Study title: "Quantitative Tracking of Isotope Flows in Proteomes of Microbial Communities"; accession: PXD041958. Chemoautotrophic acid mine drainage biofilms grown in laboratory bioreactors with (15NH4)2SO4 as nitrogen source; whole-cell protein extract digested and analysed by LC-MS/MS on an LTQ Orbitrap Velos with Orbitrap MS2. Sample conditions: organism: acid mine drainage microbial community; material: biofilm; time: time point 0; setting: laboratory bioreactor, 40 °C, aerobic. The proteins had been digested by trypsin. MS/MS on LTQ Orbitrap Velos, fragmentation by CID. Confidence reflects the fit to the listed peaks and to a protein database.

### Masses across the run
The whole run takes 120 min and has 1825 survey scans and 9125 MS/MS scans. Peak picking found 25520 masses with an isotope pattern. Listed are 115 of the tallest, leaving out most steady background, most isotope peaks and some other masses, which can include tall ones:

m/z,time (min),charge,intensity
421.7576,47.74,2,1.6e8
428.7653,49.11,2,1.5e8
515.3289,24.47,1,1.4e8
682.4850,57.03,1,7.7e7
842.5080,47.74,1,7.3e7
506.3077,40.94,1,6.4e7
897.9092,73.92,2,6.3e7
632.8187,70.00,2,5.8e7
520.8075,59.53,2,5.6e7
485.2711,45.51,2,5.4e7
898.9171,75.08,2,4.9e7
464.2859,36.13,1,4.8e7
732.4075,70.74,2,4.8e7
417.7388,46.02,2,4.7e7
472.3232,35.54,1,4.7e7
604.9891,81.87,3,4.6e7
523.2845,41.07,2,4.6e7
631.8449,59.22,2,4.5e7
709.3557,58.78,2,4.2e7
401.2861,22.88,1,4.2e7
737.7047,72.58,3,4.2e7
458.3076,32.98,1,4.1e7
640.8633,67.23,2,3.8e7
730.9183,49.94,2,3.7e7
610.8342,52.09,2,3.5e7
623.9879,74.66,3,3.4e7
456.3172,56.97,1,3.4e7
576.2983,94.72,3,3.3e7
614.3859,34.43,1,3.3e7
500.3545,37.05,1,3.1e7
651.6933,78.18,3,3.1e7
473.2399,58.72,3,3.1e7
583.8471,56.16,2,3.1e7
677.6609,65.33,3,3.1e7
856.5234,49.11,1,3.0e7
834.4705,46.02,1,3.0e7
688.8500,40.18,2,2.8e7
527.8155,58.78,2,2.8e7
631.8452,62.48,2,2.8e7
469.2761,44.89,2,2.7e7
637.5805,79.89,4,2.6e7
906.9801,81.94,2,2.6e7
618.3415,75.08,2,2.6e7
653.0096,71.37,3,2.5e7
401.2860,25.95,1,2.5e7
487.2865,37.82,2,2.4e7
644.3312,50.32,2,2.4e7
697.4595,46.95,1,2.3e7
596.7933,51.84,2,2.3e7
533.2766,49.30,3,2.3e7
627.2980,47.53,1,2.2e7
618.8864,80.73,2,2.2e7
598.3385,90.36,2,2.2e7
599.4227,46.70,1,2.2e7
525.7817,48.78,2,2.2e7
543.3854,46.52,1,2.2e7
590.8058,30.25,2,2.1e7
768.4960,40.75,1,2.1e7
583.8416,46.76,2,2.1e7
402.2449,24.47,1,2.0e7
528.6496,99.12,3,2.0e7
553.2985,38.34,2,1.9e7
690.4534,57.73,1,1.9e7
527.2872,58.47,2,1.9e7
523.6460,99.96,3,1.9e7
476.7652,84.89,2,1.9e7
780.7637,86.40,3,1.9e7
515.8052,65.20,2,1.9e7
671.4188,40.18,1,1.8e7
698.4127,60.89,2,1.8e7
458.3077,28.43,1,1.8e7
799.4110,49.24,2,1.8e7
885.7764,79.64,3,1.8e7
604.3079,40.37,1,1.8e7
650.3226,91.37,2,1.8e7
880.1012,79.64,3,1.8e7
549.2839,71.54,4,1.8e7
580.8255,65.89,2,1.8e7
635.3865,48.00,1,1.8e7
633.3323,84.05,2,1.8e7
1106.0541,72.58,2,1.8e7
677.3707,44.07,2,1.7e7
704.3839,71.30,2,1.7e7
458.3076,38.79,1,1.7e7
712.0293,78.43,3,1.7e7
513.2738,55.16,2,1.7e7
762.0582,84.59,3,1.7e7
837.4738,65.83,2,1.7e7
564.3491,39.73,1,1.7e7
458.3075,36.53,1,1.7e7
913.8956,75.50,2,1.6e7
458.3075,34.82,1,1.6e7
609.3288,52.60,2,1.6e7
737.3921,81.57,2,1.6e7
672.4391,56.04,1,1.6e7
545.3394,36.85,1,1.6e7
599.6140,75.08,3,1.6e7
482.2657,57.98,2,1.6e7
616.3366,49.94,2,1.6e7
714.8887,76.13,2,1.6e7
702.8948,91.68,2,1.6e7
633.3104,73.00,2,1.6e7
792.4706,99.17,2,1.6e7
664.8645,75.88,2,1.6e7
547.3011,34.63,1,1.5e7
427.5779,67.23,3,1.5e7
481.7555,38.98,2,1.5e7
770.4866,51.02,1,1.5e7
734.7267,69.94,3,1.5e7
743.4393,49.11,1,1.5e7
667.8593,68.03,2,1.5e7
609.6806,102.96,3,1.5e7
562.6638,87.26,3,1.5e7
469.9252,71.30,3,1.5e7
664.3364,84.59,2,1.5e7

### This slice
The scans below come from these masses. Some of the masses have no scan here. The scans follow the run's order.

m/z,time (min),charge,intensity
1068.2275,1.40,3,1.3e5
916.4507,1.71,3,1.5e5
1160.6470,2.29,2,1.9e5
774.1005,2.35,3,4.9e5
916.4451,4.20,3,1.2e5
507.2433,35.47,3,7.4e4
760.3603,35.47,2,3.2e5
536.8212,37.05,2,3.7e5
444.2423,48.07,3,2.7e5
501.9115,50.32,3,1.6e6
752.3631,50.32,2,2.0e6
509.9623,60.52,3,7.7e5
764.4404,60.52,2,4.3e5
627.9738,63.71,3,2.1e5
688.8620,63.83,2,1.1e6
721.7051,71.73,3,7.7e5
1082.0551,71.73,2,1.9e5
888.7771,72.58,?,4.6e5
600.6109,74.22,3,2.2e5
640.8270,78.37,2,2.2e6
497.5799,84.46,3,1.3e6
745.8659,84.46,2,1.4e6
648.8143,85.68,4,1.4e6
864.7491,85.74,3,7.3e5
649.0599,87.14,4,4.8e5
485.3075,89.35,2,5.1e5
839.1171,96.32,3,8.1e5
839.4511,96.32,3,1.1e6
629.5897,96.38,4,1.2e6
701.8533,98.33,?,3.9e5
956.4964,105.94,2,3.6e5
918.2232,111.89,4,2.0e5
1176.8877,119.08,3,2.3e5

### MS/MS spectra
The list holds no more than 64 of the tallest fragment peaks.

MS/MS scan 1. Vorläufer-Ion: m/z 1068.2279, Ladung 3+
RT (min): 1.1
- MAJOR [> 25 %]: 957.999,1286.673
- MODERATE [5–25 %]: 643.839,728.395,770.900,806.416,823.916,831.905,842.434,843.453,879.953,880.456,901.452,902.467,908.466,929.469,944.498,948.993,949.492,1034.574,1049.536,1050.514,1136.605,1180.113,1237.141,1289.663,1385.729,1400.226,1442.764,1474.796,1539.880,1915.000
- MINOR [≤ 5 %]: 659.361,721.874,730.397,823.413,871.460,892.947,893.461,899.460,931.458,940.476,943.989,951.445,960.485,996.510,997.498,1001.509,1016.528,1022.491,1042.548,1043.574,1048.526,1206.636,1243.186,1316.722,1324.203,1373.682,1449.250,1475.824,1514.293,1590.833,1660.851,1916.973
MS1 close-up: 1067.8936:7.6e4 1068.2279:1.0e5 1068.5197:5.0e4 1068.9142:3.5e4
Labelled peaks:
m/z 728.395: y_6
m/z 842.434: y_7 +N
m/z 929.469: y_8 +S
m/z 1042.548: y_9 +I
m/z 1286.673: y_11 +PF
m/z 643.839: y_11(2+)
m/z 1385.729: y_12 +V
m/z 1442.764: y_13 +G
m/z 721.874: y_13(2+)
m/z 1660.851: y_15 +AF
m/z 880.456: y_16(2+) +V
m/z 770.900: b_15(2+)
m/z 806.416: b_16(2+) +A
m/z 879.953: b_17(2+) +F
m/z 908.466: b_18(2+) +G
m/z 1915.000: b_19 +V
m/z 957.999: b_19(2+)
m/z 1136.605: b_22(2+) +PFI
m/z 1180.113: b_23(2+) +S
m/z 1237.141: b_24(2+) +N
m/z 1449.250: b_28(2+)
m/z 871.460: y_16-18(2+)
m/z 899.460: b_18-18(2+)
m/z 948.993: b_19-18(2+)
m/z 949.492: b_19-17(2+)
Assignment: ESGNRVIESGLADLVAFGVPFISNPDLVER isolated at M+2
Match probability: 90%

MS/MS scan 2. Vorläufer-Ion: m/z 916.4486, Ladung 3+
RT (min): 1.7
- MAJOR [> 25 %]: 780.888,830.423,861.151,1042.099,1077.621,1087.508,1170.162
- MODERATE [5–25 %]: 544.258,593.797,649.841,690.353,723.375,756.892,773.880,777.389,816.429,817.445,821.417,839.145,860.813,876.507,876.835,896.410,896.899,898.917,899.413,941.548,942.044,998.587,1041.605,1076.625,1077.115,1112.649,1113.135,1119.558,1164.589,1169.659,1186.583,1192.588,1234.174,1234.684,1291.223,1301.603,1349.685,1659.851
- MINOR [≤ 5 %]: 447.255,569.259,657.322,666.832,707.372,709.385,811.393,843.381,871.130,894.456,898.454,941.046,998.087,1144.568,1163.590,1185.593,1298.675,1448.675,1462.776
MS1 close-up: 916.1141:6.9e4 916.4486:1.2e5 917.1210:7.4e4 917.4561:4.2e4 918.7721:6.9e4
Labelled peaks:
m/z 657.322: y_5
m/z 843.381: y_7 +DA
m/z 1087.508: y_9 +PF
m/z 544.258: y_9(2+)
m/z 1186.583: y_10 +V
m/z 593.797: y_10(2+)
m/z 1301.603: y_11 +D
m/z 1448.675: y_12 +F
m/z 1185.593: b_10
m/z 1298.675: b_11 +L
m/z 649.841: b_11(2+)
m/z 723.375: b_12(2+) +F
m/z 780.888: b_13(2+) +D
m/z 1659.851: b_14 +V
m/z 830.423: b_14(2+)
m/z 1192.588: b_20(2+)
m/z 821.417: b_14-18(2+)
Assignment: IMEGIREDLQLFDVPFDAFFSEK isolated at M+1
Match probability: 75%
Next best: another sequence or form [25%]

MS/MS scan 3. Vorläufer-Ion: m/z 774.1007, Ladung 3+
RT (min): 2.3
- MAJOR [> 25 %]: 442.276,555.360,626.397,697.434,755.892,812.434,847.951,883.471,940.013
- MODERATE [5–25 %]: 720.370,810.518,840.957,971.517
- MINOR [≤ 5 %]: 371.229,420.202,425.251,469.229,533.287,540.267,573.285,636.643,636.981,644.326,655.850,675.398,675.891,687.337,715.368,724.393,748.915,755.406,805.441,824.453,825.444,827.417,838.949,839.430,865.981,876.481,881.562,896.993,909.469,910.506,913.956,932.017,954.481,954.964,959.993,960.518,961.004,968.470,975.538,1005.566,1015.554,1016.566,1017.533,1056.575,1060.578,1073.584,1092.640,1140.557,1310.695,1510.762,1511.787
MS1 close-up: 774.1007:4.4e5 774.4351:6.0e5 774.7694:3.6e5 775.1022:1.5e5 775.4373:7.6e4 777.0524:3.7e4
Labelled peaks:
m/z 442.276: y_4
m/z 555.360: y_5 +L
m/z 626.397: y_6 +A
m/z 697.434: y_7 +A
m/z 810.518: y_8 +L
m/z 881.562: y_9 +A
m/z 675.398: y_13(2+)
m/z 975.538: y_18(2+)
m/z 371.229: b_4
m/z 824.453: b_8
m/z 971.517: b_9 +F
m/z 1310.695: b_12 +PEI
m/z 425.251: y_4-17
m/z 469.229: PEIE internal
m/z 540.267: PEIEA internal
Assignment: TGVLPENLFPEIEALAALPGLR
Match probability: 90%

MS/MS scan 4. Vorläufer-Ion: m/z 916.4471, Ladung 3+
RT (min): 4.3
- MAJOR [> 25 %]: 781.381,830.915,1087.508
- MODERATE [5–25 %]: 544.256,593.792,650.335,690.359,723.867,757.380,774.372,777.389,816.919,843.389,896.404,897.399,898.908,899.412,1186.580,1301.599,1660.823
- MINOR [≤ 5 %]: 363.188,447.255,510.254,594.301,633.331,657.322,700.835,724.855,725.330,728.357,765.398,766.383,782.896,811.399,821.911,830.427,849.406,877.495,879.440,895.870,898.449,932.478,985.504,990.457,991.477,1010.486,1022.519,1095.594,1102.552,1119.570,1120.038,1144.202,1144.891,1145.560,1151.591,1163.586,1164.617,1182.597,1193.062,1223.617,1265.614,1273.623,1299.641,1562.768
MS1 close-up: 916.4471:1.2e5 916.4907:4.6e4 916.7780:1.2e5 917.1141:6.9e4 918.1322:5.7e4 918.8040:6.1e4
Labelled peaks:
m/z 363.188: y_3 +SEK
m/z 510.254: y_4 +F
m/z 657.322: y_5 +F
m/z 728.357: y_6 +A
m/z 843.389: y_7 +D
m/z 990.457: y_8 +F
m/z 1087.508: y_9 +P
m/z 544.256: y_9(2+)
m/z 1301.599: y_11 +DV
m/z 1186.580: b_10
m/z 593.792: b_10(2+)
m/z 650.335: b_11(2+) +L
m/z 723.867: b_12(2+) +F
m/z 781.381: b_13(2+) +D
m/z 1660.823: b_14 +V
m/z 830.915: b_14(2+)
m/z 879.440: b_15(2+) +P
m/z 1010.486: b_17(2+) +FD
m/z 1193.062: b_20(2+) +AFF
m/z 821.911: b_14-18(2+)
m/z 725.330: PFDAFF internal
Assignment: IMEGIREDLQ[+0.9840]LFDVPFDAFFSEK
Match probability: 70%
Next best: another sequence or form [30%]

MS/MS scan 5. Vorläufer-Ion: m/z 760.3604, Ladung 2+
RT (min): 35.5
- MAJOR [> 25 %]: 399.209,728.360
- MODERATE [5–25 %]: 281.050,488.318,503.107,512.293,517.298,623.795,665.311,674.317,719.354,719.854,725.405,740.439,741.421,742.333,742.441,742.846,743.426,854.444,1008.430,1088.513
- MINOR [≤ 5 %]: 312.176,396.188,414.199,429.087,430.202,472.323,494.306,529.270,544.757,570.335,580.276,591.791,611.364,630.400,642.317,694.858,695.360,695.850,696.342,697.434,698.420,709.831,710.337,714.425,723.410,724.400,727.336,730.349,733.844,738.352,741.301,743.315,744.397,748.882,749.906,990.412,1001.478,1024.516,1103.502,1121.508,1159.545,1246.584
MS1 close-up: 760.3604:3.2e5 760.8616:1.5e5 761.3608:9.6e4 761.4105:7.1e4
Labelled peaks:
m/z 312.176: y_2 +HR
m/z 399.209: y_3 +S
m/z 512.293: y_4 +I
m/z 611.364: y_5 +V
m/z 725.405: y_6 +N
m/z 854.444: y_7 +E
m/z 1001.478: y_8 +M[+15.9949]
m/z 1088.513: y_9 +S
m/z 544.757: y_9(2+)
m/z 1159.545: y_10 +A
m/z 580.276: y_10(2+)
m/z 1246.584: y_11 +S
m/z 623.795: y_11(2+)
m/z 674.317: y_12(2+) +T
m/z 709.831: y_13(2+) +A
m/z 1008.430: b_10
m/z 1121.508: b_11 +I
m/z 1024.516: y_9-64
m/z 591.791: y_11-64(2+)
m/z 642.317: y_12-64(2+)
m/z 665.311: y_12-18(2+)
m/z 414.199: b_5-18
m/z 990.412: b_10-18
m/z 1103.502: b_11-18
m/z 728.360: parent-64(2+)
m/z 710.337: y_13(2+) isotope
Assignment: TATSASM[+15.9949]ENVISHR
Match probability: 99%

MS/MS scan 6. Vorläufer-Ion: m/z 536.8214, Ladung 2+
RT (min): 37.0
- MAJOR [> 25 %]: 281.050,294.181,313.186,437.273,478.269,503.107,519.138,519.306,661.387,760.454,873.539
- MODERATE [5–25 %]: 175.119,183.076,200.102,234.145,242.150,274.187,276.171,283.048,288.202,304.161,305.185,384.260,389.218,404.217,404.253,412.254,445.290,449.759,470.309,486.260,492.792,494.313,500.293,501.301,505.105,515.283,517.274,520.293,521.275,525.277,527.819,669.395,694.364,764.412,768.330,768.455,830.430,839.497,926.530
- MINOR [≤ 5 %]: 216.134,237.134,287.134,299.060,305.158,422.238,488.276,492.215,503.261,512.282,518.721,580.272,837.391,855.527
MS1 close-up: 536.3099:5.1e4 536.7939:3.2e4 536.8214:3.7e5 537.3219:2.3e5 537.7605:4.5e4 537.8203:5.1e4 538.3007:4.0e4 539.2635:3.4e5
Labelled peaks:
m/z 234.145: y_2 +SK
m/z 305.185: y_3 +A
m/z 404.253: y_4 +V
m/z 661.387: y_6 +KE
m/z 760.454: y_7 +V
m/z 873.539: y_8 +L
m/z 437.273: y_8(2+)
m/z 501.301: y_9(2+) +Q
m/z 200.102: b_2 +AQ
m/z 313.186: b_3 +L
m/z 412.254: b_4 +V
m/z 669.395: b_6 +KE
m/z 768.455: b_7 +V
m/z 839.497: b_8 +A
m/z 926.530: b_9 +S
m/z 216.134: y_2-18
m/z 515.283: y_5-18
m/z 855.527: y_8-18
m/z 492.792: y_9-17(2+)
m/z 183.076: b_2-17
m/z 384.260: a_4
m/z 527.819: parent-18(2+)
Assignment: AQLVKEVASK
Match probability: 99%

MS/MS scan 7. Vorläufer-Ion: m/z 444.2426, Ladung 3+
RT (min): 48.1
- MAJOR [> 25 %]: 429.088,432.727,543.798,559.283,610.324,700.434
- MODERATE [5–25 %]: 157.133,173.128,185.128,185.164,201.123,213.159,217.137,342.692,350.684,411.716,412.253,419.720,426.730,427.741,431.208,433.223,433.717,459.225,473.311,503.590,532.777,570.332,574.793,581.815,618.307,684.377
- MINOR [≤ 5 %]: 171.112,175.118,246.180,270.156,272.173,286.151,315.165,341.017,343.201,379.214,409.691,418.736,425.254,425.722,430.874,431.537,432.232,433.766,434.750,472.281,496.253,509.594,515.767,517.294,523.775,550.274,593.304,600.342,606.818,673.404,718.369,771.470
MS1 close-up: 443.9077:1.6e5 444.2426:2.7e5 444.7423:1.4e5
Labelled peaks:
m/z 175.118: y_1 +R
m/z 409.691: y_7(2+)
m/z 459.225: y_8(2+) +V
m/z 515.767: y_9(2+) +L
m/z 559.283: y_10(2+) +S
m/z 213.159: b_2 +VI
m/z 550.274: y_10-18(2+)
m/z 606.818: y_11-18(2+)
m/z 185.164: a_2
Assignment: VISLVDREEGGR isolated at M+1
Match probability: 80%
Next best: another sequence or form [20%]

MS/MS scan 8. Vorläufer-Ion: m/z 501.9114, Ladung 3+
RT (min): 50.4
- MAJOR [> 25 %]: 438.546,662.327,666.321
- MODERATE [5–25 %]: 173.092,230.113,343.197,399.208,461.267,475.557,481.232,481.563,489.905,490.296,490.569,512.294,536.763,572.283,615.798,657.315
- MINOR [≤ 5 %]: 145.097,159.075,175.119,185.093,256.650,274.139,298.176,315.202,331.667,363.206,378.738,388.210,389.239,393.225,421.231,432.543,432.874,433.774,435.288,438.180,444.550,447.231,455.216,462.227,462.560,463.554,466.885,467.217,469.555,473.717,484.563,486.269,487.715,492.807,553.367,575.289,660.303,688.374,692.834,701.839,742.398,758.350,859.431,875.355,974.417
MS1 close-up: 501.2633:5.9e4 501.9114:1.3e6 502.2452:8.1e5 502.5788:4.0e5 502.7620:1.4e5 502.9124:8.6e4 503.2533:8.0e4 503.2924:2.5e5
Against scan 5, the neutral mass is about 15.99 Da lighter. Recurring here: that scan's y_3 and y_4. Moved by the same mass, divided by the ion's charge: scan 5's y_9(2+) to 536.763, y_10(2+) to 572.283, y_11(2+) to 615.798, y_12(2+) to 666.321, y_13(2+) to 701.839.
Labelled peaks:
m/z 175.119: y_1 +R
m/z 399.208: y_3 +SH
m/z 512.294: y_4 +I
m/z 256.650: y_4(2+)
m/z 363.206: y_6(2+) +NV
m/z 536.763: y_9(2+) +SME
m/z 572.283: y_10(2+) +A
m/z 615.798: y_11(2+) +S
m/z 666.321: y_12(2+) +T
m/z 444.550: y_12(3+)
m/z 701.839: y_13(2+) +A
m/z 173.092: b_2 +TA
m/z 274.139: b_3 +T
m/z 657.315: y_12-18(2+)
m/z 692.834: y_13-18(2+)
m/z 875.355: b_9-18
m/z 974.417: b_10-18
m/z 145.097: a_2
m/z 159.075: SA internal
Assignment: TATSASMENVISHR
Match probability: 99%

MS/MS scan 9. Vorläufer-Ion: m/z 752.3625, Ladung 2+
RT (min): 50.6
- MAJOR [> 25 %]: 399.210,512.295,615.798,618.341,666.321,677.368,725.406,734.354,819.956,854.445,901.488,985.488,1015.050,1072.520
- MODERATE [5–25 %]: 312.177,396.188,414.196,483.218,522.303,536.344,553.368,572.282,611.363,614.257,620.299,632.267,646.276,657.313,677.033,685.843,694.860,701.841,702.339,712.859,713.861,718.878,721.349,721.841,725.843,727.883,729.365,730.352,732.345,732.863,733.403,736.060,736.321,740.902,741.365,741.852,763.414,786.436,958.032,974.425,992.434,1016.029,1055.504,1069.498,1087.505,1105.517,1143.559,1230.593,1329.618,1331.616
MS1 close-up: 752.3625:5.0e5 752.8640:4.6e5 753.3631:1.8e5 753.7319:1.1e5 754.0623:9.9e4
The same neutral mass as scan 8, at another charge and at about the same time. Recurring here: scan 8's y_3, y_4, y_10(2+), y_11(2+), y_12(2+) and y_13(2+).
Labelled peaks:
m/z 312.177: y_2 +HR
m/z 399.210: y_3 +S
m/z 512.295: y_4 +I
m/z 611.363: y_5 +V
m/z 725.406: y_6 +N
m/z 854.445: y_7 +E
m/z 985.488: y_8 +M
m/z 1072.520: y_9 +S
m/z 1143.559: y_10 +A
m/z 572.282: y_10(2+)
m/z 1230.593: y_11 +S
m/z 615.798: y_11(2+)
m/z 666.321: y_12(2+) +T
m/z 701.841: y_13(2+) +A
m/z 992.434: b_10
m/z 1105.517: b_11 +I
m/z 1329.618: b_13 +SH
m/z 657.313: y_12-18(2+)
m/z 414.196: b_5-18
m/z 632.267: b_7-18
m/z 974.425: b_10-18
m/z 1087.505: b_11-18
m/z 702.339: y_13(2+) isotope
Assignment: TATSASMENVISHR
Match probability: 99%

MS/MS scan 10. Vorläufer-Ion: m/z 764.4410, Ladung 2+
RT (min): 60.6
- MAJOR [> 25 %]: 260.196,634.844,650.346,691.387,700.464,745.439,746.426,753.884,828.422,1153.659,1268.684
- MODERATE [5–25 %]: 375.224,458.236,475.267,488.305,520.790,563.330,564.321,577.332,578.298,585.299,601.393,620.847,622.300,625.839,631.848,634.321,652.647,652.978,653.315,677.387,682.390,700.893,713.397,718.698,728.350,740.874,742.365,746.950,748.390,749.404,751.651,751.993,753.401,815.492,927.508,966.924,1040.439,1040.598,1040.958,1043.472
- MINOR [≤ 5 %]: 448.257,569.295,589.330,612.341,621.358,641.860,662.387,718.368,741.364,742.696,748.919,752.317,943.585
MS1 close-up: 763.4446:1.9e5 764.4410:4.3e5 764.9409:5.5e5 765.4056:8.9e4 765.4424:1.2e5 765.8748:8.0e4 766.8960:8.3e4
Labelled peaks:
m/z 260.196: y_2 +IK
m/z 375.224: y_3 +D
m/z 488.305: y_4 +I
m/z 601.393: y_5 +L
m/z 700.464: y_6 +V
m/z 815.492: y_7 +D
m/z 943.585: y_8 +K
m/z 585.299: b_5
m/z 713.397: b_6 +K
m/z 828.422: b_7 +D
m/z 520.790: b_9(2+) +VL
m/z 1153.659: b_10 +I
m/z 577.332: b_10(2+)
m/z 1268.684: b_11 +D
m/z 634.844: b_11(2+)
m/z 691.387: b_12(2+) +I
m/z 677.387: y_12-18(2+)
m/z 625.839: b_11-18(2+)
m/z 682.390: b_12-18(2+)
Assignment: RELGEKDVLIDIK
Match probability: 99%

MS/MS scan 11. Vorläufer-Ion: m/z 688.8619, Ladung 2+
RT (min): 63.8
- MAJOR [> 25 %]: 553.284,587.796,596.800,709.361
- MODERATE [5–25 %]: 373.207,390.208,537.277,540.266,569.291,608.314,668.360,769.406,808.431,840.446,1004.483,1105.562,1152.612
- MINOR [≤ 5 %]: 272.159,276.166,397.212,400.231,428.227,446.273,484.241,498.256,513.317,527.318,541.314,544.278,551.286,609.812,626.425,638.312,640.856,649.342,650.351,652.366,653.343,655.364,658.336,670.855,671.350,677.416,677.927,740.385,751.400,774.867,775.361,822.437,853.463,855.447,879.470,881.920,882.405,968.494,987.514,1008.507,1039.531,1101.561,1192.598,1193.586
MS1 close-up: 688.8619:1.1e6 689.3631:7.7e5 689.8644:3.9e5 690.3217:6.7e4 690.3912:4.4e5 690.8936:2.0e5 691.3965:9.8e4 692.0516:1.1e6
Labelled peaks:
m/z 276.166: y_2 +TR
m/z 390.208: y_3 +N
m/z 537.277: y_4 +F
m/z 608.314: y_5 +A
m/z 709.361: y_6 +T
m/z 808.431: y_7 +V
m/z 879.470: y_8 +A
m/z 1008.507: y_9 +E
m/z 1105.562: y_10 +P
m/z 553.284: y_10(2+)
m/z 1192.598: y_11 +S
m/z 596.800: y_11(2+)
m/z 653.343: y_12(2+) +L
m/z 272.159: b_3 +ALS
m/z 498.256: b_5 +PE
m/z 569.291: b_6 +A
m/z 668.360: b_7 +V
m/z 769.406: b_8 +T
m/z 840.446: b_9 +A
m/z 987.514: b_10 +F
m/z 1101.561: b_11 +N
m/z 544.278: y_10-18(2+)
m/z 587.796: y_11-18(2+)
m/z 551.286: b_6-18
m/z 650.351: b_7-18
m/z 751.400: b_8-18
m/z 822.437: b_9-18
Assignment: ALSPEAVTAFNTR
Match probability: 99%

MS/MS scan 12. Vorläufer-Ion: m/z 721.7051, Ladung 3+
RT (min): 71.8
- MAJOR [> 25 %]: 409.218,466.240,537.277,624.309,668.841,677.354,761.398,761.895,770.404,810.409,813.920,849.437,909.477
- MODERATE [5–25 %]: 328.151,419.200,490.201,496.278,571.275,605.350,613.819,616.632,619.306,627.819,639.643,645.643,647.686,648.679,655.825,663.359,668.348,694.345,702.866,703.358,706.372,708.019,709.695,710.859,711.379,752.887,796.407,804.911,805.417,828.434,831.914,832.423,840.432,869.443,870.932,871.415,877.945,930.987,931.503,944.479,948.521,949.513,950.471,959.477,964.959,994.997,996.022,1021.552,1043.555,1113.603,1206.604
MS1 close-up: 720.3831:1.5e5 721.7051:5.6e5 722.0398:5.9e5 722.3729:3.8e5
Labelled peaks:
m/z 409.218: y_3 +YAR
m/z 466.240: y_4 +G
m/z 537.277: y_5 +A
m/z 624.309: y_6 +S
m/z 810.409: y_8 +SV
m/z 909.477: y_9 +V
m/z 571.275: b_11(2+)
m/z 627.819: b_12(2+) +L
m/z 677.354: b_13(2+) +V
m/z 770.404: b_15(2+) +SV
m/z 813.920: b_16(2+) +S
m/z 849.437: b_17(2+) +A
m/z 877.945: b_18(2+) +G
m/z 959.477: b_19(2+) +Y
m/z 994.997: b_20(2+) +A
m/z 619.306: b_12-17(2+)
m/z 668.348: b_13-18(2+)
m/z 668.841: b_13-17(2+)
m/z 761.398: b_15-18(2+)
m/z 761.895: b_15-17(2+)
m/z 804.911: b_16-18(2+)
m/z 840.432: b_17-18(2+)
m/z 869.443: b_18-17(2+)
m/z 950.471: b_19-18(2+)
m/z 805.417: b_16-18(2+) isotope
Assignment: QKIDNLGEAGDLVSVSAGYAR
Match probability: 90%

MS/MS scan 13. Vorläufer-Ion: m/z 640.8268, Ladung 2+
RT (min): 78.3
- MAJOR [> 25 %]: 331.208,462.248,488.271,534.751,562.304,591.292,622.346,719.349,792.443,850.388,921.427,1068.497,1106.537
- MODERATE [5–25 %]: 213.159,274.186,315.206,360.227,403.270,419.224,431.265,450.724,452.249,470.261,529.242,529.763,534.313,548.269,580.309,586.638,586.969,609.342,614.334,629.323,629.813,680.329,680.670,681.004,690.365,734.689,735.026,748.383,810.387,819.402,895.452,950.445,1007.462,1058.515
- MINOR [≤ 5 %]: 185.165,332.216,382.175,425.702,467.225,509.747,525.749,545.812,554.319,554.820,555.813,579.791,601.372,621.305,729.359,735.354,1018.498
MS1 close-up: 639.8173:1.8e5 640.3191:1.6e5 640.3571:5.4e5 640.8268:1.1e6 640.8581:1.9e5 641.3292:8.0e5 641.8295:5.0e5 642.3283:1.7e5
Labelled peaks:
m/z 274.186: y_2 +VR
m/z 331.208: y_3 +G
m/z 462.248: y_4 +M
m/z 591.292: y_5 +E
m/z 719.349: y_6 +Q
m/z 850.388: y_7 +M
m/z 425.702: y_7(2+)
m/z 921.427: y_8 +A
m/z 1068.497: y_9 +F
m/z 534.751: y_9(2+)
m/z 213.159: b_2 +VL
m/z 360.227: b_3 +F
m/z 431.265: b_4 +A
m/z 562.304: b_5 +M
m/z 690.365: b_6 +Q
m/z 819.402: b_7 +E
m/z 950.445: b_8 +M
m/z 1007.462: b_9 +G
m/z 1106.537: b_10 +V
m/z 525.749: y_9-18(2+)
m/z 185.165: a_2
m/z 403.270: a_4
m/z 534.313: a_5
Assignment: VLFAMQEMGVR
Match probability: 99%

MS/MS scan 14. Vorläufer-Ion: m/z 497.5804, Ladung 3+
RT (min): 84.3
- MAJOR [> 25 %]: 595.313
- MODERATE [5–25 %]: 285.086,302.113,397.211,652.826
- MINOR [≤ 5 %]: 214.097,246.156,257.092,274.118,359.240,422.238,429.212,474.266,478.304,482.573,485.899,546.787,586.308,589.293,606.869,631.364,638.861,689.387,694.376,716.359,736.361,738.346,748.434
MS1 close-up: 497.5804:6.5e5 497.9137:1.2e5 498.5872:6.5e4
Labelled peaks:
m/z 246.156: y_2 +AR
m/z 359.240: y_3 +L
m/z 474.266: y_4 +D
m/z 589.293: y_5 +D
m/z 736.361: y_6 +F
m/z 546.787: y_9(2+) +VKE
m/z 595.313: y_10(2+) +P
m/z 397.211: y_10(3+)
m/z 652.826: y_11(2+) +D
m/z 302.113: b_2 +WD
m/z 586.308: y_10-18(2+)
m/z 738.346: b_6-17
m/z 274.118: a_2
m/z 716.359: PVKEFD internal
Assignment: WDPVKEFDDLAR
Match probability: 99%

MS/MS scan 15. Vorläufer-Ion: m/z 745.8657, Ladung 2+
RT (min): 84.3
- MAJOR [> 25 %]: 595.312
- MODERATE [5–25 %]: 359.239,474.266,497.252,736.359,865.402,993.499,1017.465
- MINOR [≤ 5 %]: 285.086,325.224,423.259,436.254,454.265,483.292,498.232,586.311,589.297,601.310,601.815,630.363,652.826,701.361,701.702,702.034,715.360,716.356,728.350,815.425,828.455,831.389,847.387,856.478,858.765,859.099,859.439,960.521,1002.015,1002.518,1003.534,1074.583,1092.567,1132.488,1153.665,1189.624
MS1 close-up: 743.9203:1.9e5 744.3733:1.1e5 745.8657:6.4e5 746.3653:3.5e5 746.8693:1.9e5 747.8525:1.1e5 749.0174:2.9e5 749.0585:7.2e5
Same neutral mass as scan 14, at another charge and at about the same time. The peaks in common include scan 14's y_3, y_4, y_5, y_6, y_10(2+) and y_11(2+).
Labelled peaks:
m/z 359.239: y_3 +LAR
m/z 474.266: y_4 +D
m/z 589.297: y_5 +D
m/z 736.359: y_6 +F
m/z 865.402: y_7 +E
m/z 993.499: y_8 +K
m/z 497.252: y_8(2+)
m/z 1092.567: y_9 +V
m/z 1189.624: y_10 +P
m/z 595.312: y_10(2+)
m/z 652.826: y_11(2+) +D
m/z 498.232: b_4
m/z 1017.465: b_8
m/z 1132.488: b_9 +D
m/z 847.387: y_7-18
m/z 586.311: y_10-18(2+)
m/z 325.224: PVK internal
m/z 454.265: PVKE internal
m/z 716.356: PVKEFD internal
Assignment: WDPVKEFDDLAR
Match probability: 99%

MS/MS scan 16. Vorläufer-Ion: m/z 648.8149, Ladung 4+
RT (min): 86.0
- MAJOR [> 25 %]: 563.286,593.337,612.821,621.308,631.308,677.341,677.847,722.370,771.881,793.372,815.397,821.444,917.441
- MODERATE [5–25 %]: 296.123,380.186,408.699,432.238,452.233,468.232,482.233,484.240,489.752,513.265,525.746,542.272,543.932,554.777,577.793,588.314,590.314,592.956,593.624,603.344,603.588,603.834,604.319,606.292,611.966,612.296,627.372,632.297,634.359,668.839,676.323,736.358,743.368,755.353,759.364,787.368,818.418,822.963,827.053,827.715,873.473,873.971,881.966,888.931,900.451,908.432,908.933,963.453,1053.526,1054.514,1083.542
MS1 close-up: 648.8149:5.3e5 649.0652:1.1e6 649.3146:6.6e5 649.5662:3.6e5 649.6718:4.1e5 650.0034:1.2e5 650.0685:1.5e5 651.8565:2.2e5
Labelled peaks:
m/z 577.793: y_10(2+)
m/z 621.308: y_11(2+) +S
m/z 677.847: y_12(2+) +I
m/z 452.233: y_12(3+)
m/z 743.368: y_13(2+) +M
m/z 771.881: y_14(2+) +G
m/z 815.397: y_15(2+) +S
m/z 543.932: y_15(3+)
m/z 888.931: y_16(2+) +F
m/z 592.956: y_16(3+)
m/z 917.441: y_17(2+) +G
m/z 611.966: y_17(3+)
m/z 793.372: y_22(3+)
m/z 827.053: y_23(3+) +T
m/z 484.240: b_5
m/z 631.308: b_6 +F
m/z 759.364: b_7 +Q
m/z 963.453: b_9 +GF
m/z 612.296: y_11-18(2+)
m/z 668.839: y_12-18(2+)
m/z 908.432: y_17-18(2+)
m/z 908.933: y_17-17(2+)
Assignment: ITDGPFQGFSGMISEVDNDHGKLK
Match probability: 99%

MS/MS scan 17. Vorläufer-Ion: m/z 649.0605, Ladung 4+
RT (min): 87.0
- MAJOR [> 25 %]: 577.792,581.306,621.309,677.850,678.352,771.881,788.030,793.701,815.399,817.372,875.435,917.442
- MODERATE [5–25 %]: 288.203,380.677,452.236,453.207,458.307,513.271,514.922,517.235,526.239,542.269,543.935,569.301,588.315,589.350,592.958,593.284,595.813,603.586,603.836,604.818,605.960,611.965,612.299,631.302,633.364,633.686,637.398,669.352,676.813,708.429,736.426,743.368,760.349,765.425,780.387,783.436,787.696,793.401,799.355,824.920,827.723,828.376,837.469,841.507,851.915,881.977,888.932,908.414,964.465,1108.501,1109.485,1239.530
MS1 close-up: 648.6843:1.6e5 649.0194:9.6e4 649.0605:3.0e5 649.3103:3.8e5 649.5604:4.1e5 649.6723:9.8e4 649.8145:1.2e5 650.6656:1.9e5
Against scan 16, the neutral mass is about 0.98 Da heavier. The peaks in common include scan 16's y_13(2+), y_14(2+), y_15(2+), y_15(3+), y_16(2+), y_16(3+), y_17(2+) and y_17(3+). Moved by the same mass, divided by the ion's charge: scan 16's b_7 to 760.349, y_22(3+) to 793.701.
Labelled peaks:
m/z 513.271: y_9(2+)
m/z 577.792: y_10(2+) +E
m/z 621.309: y_11(2+) +S
m/z 677.850: y_12(2+) +I
m/z 452.236: y_12(3+)
m/z 743.368: y_13(2+) +M
m/z 771.881: y_14(2+) +G
m/z 514.922: y_14(3+)
m/z 815.399: y_15(2+) +S
m/z 543.935: y_15(3+)
m/z 888.932: y_16(2+) +F
m/z 592.958: y_16(3+)
m/z 917.442: y_17(2+) +G
m/z 611.965: y_17(3+)
m/z 793.701: y_22(3+)
m/z 631.302: b_6
m/z 760.349: b_7 +Q[+0.9840]
m/z 817.372: b_8 +G
m/z 1108.501: b_11 +FSG
m/z 1239.530: b_12 +M
m/z 612.299: y_11-18(2+)
m/z 799.355: b_8-18
m/z 678.352: y_12(2+) isotope
Assignment: ITDGPFQ[+0.9840]GFSGMISEVDNDHGKLK
Match probability: 85%
Next best: another sequence or form [15%]

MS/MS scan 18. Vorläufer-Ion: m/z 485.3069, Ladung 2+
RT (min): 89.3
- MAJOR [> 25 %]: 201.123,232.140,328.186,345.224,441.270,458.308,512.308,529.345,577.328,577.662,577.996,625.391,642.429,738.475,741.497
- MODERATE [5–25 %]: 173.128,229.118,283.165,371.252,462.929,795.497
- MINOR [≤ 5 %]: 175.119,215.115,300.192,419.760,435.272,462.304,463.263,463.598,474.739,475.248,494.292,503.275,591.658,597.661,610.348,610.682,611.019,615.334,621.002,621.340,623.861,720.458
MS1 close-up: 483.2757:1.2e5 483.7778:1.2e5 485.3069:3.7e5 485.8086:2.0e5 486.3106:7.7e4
Labelled peaks:
m/z 175.119: y_1 +R
m/z 232.140: y_2 +G
m/z 345.224: y_3 +I
m/z 458.308: y_4 +L
m/z 529.345: y_5 +A
m/z 642.429: y_6 +L
m/z 741.497: y_7 +V
m/z 371.252: y_7(2+)
m/z 229.118: b_2 +DL
m/z 328.186: b_3 +V
m/z 441.270: b_4 +L
m/z 512.308: b_5 +A
m/z 625.391: b_6 +L
m/z 738.475: b_7 +I
m/z 795.497: b_8 +G
m/z 215.115: y_2-17
m/z 494.292: b_5-18
m/z 720.458: b_7-18
m/z 201.123: a_2
m/z 300.192: a_3
Assignment: DLVLALIGR
Match probability: 99%

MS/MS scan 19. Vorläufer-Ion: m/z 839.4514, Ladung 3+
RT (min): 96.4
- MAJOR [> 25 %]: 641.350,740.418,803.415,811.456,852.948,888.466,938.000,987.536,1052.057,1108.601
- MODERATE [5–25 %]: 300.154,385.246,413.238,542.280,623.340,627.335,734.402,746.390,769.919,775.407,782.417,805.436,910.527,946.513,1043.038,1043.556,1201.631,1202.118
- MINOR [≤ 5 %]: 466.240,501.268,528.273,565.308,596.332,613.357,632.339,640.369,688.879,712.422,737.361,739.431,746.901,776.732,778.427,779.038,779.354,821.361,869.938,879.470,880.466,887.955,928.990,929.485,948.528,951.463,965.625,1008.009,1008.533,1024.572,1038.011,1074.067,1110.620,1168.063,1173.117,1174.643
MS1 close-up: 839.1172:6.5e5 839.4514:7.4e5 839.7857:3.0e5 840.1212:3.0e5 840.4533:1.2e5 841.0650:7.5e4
Labelled peaks:
m/z 632.339: y_11(2+)
m/z 688.879: y_12(2+) +L
m/z 746.390: y_13(2+) +D
m/z 803.415: y_14(2+) +N
m/z 852.948: y_15(2+) +V
m/z 888.466: y_16(2+) +A
m/z 938.000: y_17(2+) +V
m/z 987.536: y_18(2+) +V
m/z 1052.057: y_19(2+) +E
m/z 1108.601: y_20(2+) +I
m/z 1173.117: y_21(2+) +E
m/z 782.417: y_21(3+)
m/z 1201.631: y_22(2+) +G
m/z 300.154: b_3 +LGE
m/z 413.238: b_4 +I
m/z 542.280: b_5 +E
m/z 641.350: b_6 +V
m/z 740.418: b_7 +V
m/z 811.456: b_8 +A
m/z 910.527: b_9 +V
m/z 1024.572: b_10 +N
m/z 879.470: y_16-18(2+)
m/z 928.990: y_17-18(2+)
m/z 929.485: y_17-17(2+)
m/z 623.340: b_6-18
m/z 385.246: a_4
m/z 613.357: a_6
m/z 712.422: a_7
Assignment: LGEIEVVAVNDLTDTDHLAHLLK isolated at M+1
Match probability: 99%

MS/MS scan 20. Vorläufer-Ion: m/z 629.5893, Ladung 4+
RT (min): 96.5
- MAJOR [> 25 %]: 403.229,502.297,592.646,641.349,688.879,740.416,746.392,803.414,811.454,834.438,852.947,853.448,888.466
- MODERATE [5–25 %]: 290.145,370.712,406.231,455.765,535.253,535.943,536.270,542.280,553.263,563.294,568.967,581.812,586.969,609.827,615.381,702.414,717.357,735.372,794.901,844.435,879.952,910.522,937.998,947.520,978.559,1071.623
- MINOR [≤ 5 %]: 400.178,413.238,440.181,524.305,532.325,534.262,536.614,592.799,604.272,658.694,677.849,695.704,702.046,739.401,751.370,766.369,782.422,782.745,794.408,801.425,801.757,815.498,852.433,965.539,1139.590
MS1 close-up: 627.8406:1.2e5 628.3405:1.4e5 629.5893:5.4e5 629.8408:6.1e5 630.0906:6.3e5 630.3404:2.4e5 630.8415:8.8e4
Labelled peaks:
m/z 524.305: y_9(2+)
m/z 581.812: y_10(2+) +D
m/z 688.879: y_12(2+) +LT
m/z 746.392: y_13(2+) +D
m/z 803.414: y_14(2+) +N
m/z 535.943: y_14(3+)
m/z 852.947: y_15(2+) +V
m/z 568.967: y_15(3+)
m/z 888.466: y_16(2+) +A
m/z 592.646: y_16(3+)
m/z 937.998: y_17(2+) +V
m/z 658.694: y_18(3+) +V
m/z 739.401: y_20(3+) +IE
m/z 782.422: y_21(3+) +E
m/z 801.425: y_22(3+) +G
m/z 413.238: b_4
m/z 542.280: b_5 +E
m/z 641.349: b_6 +V
m/z 740.416: b_7 +V
m/z 811.454: b_8 +A
m/z 910.522: b_9 +V
m/z 1139.590: b_11 +ND
m/z 794.408: y_14-18(2+)
m/z 794.901: y_14-17(2+)
m/z 844.435: y_15-17(2+)
m/z 879.952: y_16-17(2+)
m/z 801.757: y_22(3+) isotope
m/z 853.448: y_15(2+) isotope
Assignment: LGEIEVVAVNDLTDTDHLAHLLK
Match probability: 99%

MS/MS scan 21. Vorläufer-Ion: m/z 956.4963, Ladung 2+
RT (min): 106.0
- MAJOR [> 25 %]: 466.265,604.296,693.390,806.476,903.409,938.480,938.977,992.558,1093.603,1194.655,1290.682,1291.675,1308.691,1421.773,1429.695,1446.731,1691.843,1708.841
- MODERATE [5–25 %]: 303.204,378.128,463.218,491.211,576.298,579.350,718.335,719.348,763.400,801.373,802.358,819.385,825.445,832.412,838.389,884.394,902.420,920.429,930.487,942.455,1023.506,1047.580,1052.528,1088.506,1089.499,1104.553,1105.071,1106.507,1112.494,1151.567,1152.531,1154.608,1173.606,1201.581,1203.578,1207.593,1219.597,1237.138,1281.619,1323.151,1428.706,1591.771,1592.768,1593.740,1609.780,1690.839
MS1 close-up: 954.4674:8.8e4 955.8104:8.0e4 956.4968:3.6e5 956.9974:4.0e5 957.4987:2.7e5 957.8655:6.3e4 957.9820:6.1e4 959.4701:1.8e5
Labelled peaks:
m/z 303.204: y_3 +VGK
m/z 466.265: y_4 +Y
m/z 579.350: y_5 +L
m/z 693.390: y_6 +N
m/z 806.476: y_7 +L
m/z 992.558: y_8 +W
m/z 1093.603: y_9 +T
m/z 1194.655: y_10 +T
m/z 1308.691: y_11 +N
m/z 1421.773: y_12 +L
m/z 825.445: y_14(2+) +DL
m/z 378.128: b_3 +FDD
m/z 491.211: b_4 +L
m/z 604.296: b_5 +L
m/z 718.335: b_6 +N
m/z 819.385: b_7 +T
m/z 920.429: b_8 +T
m/z 1106.507: b_9 +W
m/z 1219.597: b_10 +L
m/z 1446.731: b_12 +NL
m/z 1609.780: b_13 +Y
m/z 1708.841: b_14 +V
m/z 1290.682: y_11-18
m/z 1291.675: y_11-17
m/z 801.373: b_7-18
m/z 802.358: b_7-17
m/z 902.420: b_8-18
m/z 903.409: b_8-17
m/z 1088.506: b_9-18
m/z 1089.499: b_9-17
m/z 1201.581: b_10-18
m/z 1428.706: b_12-18
m/z 1429.695: b_12-17
m/z 1591.771: b_13-18
m/z 1592.768: b_13-17
m/z 1690.839: b_14-18
m/z 1691.843: b_14-17
m/z 463.218: a_4
m/z 576.298: a_5
Assignment: FDDLLNTTWLNLYVGK
Match probability: 99%

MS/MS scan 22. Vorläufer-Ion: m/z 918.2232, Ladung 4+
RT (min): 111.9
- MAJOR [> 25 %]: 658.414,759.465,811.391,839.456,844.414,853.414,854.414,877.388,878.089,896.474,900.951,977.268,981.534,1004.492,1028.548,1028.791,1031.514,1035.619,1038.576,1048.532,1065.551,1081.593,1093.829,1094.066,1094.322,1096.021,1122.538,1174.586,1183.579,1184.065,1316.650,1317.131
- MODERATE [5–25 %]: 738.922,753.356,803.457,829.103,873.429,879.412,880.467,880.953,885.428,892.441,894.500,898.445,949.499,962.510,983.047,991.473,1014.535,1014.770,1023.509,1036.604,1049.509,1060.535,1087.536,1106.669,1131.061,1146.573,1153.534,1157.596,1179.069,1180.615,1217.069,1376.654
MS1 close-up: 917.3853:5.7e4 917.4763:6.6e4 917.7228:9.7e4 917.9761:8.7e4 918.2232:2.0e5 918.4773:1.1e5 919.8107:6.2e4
Labelled peaks:
m/z 658.414: y_6
m/z 759.465: y_7 +T
m/z 1035.619: y_9 +IY
m/z 738.922: y_13(2+)
m/z 803.457: y_14(2+) +E
m/z 896.474: y_16(2+) +DA
m/z 981.534: y_18(2+) +LG
m/z 1081.593: y_20(2+) +SL
m/z 753.356: b_15(2+)
m/z 853.414: b_17(2+) +SL
m/z 1031.514: b_21(2+)
m/z 1096.021: b_22(2+) +E
m/z 1217.069: b_24(2+) +NQ
m/z 854.414: b_25(3+) +K
m/z 1316.650: b_26(2+) +A
m/z 878.089: b_26(3+)
m/z 1060.535: b_31(3+)
m/z 844.414: b_17-18(2+)
m/z 900.951: b_18-18(2+)
Assignment: ISDEGRTGSGIMGMISLLGDAENQKAIYTGLELVK isolated at M+3
Match probability: 90%

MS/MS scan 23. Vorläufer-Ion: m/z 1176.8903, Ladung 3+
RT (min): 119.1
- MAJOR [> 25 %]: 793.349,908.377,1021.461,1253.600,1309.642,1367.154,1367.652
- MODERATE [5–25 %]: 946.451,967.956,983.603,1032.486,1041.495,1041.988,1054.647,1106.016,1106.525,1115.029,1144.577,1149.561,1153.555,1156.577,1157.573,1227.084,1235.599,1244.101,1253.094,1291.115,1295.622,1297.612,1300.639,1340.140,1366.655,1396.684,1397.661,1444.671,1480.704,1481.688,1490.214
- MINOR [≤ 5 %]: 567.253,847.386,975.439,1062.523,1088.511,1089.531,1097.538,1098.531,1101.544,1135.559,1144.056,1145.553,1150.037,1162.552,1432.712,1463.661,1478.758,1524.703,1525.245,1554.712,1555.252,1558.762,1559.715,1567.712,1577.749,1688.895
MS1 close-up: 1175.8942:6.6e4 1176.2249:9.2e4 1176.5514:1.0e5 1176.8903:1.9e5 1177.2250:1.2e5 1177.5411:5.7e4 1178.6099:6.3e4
Labelled peaks:
m/z 567.253: y_5
m/z 793.349: y_7 +PE
m/z 908.377: y_8 +D
m/z 1021.461: y_9 +L
m/z 1297.612: y_11 +LY
m/z 1444.671: y_12 +F
m/z 975.439: y_16(2+)
m/z 1340.140: y_22(2+)
m/z 1396.684: y_23(2+) +I
m/z 847.386: b_8
m/z 946.451: b_9 +V
m/z 1463.661: b_13
m/z 967.956: b_17(2+)
m/z 1041.495: b_18(2+) +F
m/z 1115.029: b_19(2+) +F
m/z 1253.094: b_21(2+) +LY
m/z 1309.642: b_22(2+) +L
m/z 1367.154: b_23(2+) +D
m/z 1144.056: y_19-18(2+)
m/z 1480.704: y_25-18(2+)
m/z 1558.762: b_14-18
m/z 1559.715: b_14-17
m/z 1032.486: b_18-18(2+)
m/z 1106.016: b_19-18(2+)
m/z 1106.525: b_19-17(2+)
m/z 1162.552: b_20-18(2+)
m/z 1244.101: b_21-18(2+)
m/z 1300.639: b_22-18(2+)
m/z 1041.988: b_18(2+) isotope
m/z 1253.600: b_21(2+) isotope
m/z 1367.652: b_23(2+) isotope
Assignment: SMSLEDAIVQM[+15.9949]ELLDKDFFLYLDPESSSMR isolated at M+3
Match probability: 90%

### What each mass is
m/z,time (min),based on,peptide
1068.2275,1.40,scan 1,ESGNRVIESGLADLVAFGVPFISNPDLVER isolated at M+2
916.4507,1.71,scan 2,IMEGIREDLQLFDVPFDAFFSEK isolated at M+1 (uncertain)
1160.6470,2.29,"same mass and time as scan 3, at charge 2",TGVLPENLFPEIEALAALPGLR
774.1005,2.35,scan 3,TGVLPENLFPEIEALAALPGLR
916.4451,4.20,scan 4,IMEGIREDLQ[+0.9840]LFDVPFDAFFSEK (uncertain)
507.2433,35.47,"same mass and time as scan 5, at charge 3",TATSASM[+15.9949]ENVISHR
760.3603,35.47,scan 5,TATSASM[+15.9949]ENVISHR
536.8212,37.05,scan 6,AQLVKEVASK
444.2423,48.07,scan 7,VISLVDREEGGR isolated at M+1 (uncertain)
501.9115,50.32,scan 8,TATSASMENVISHR
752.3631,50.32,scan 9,TATSASMENVISHR
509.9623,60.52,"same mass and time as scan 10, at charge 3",RELGEKDVLIDIK
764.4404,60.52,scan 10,RELGEKDVLIDIK
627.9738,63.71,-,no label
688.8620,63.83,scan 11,ALSPEAVTAFNTR
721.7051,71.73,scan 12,QKIDNLGEAGDLVSVSAGYAR
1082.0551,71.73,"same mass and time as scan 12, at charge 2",QKIDNLGEAGDLVSVSAGYAR
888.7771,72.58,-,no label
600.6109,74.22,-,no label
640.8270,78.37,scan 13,VLFAMQEMGVR
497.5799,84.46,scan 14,WDPVKEFDDLAR
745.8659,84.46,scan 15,WDPVKEFDDLAR
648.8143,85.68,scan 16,ITDGPFQGFSGMISEVDNDHGKLK
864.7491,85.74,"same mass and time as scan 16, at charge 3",ITDGPFQGFSGMISEVDNDHGKLK
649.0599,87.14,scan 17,ITDGPFQ[+0.9840]GFSGMISEVDNDHGKLK
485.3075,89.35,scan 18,DLVLALIGR
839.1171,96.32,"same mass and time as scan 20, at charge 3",LGEIEVVAVNDLTDTDHLAHLLK
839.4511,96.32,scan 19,LGEIEVVAVNDLTDTDHLAHLLK isolated at M+1
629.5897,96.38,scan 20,LGEIEVVAVNDLTDTDHLAHLLK
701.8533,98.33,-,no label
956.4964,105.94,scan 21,FDDLLNTTWLNLYVGK
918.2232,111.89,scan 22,ISDEGRTGSGIMGMISLLGDAENQKAIYTGLELVK isolated at M+3
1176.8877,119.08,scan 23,SMSLEDAIVQM[+15.9949]ELLDKDFFLYLDPESSSMR isolated at M+3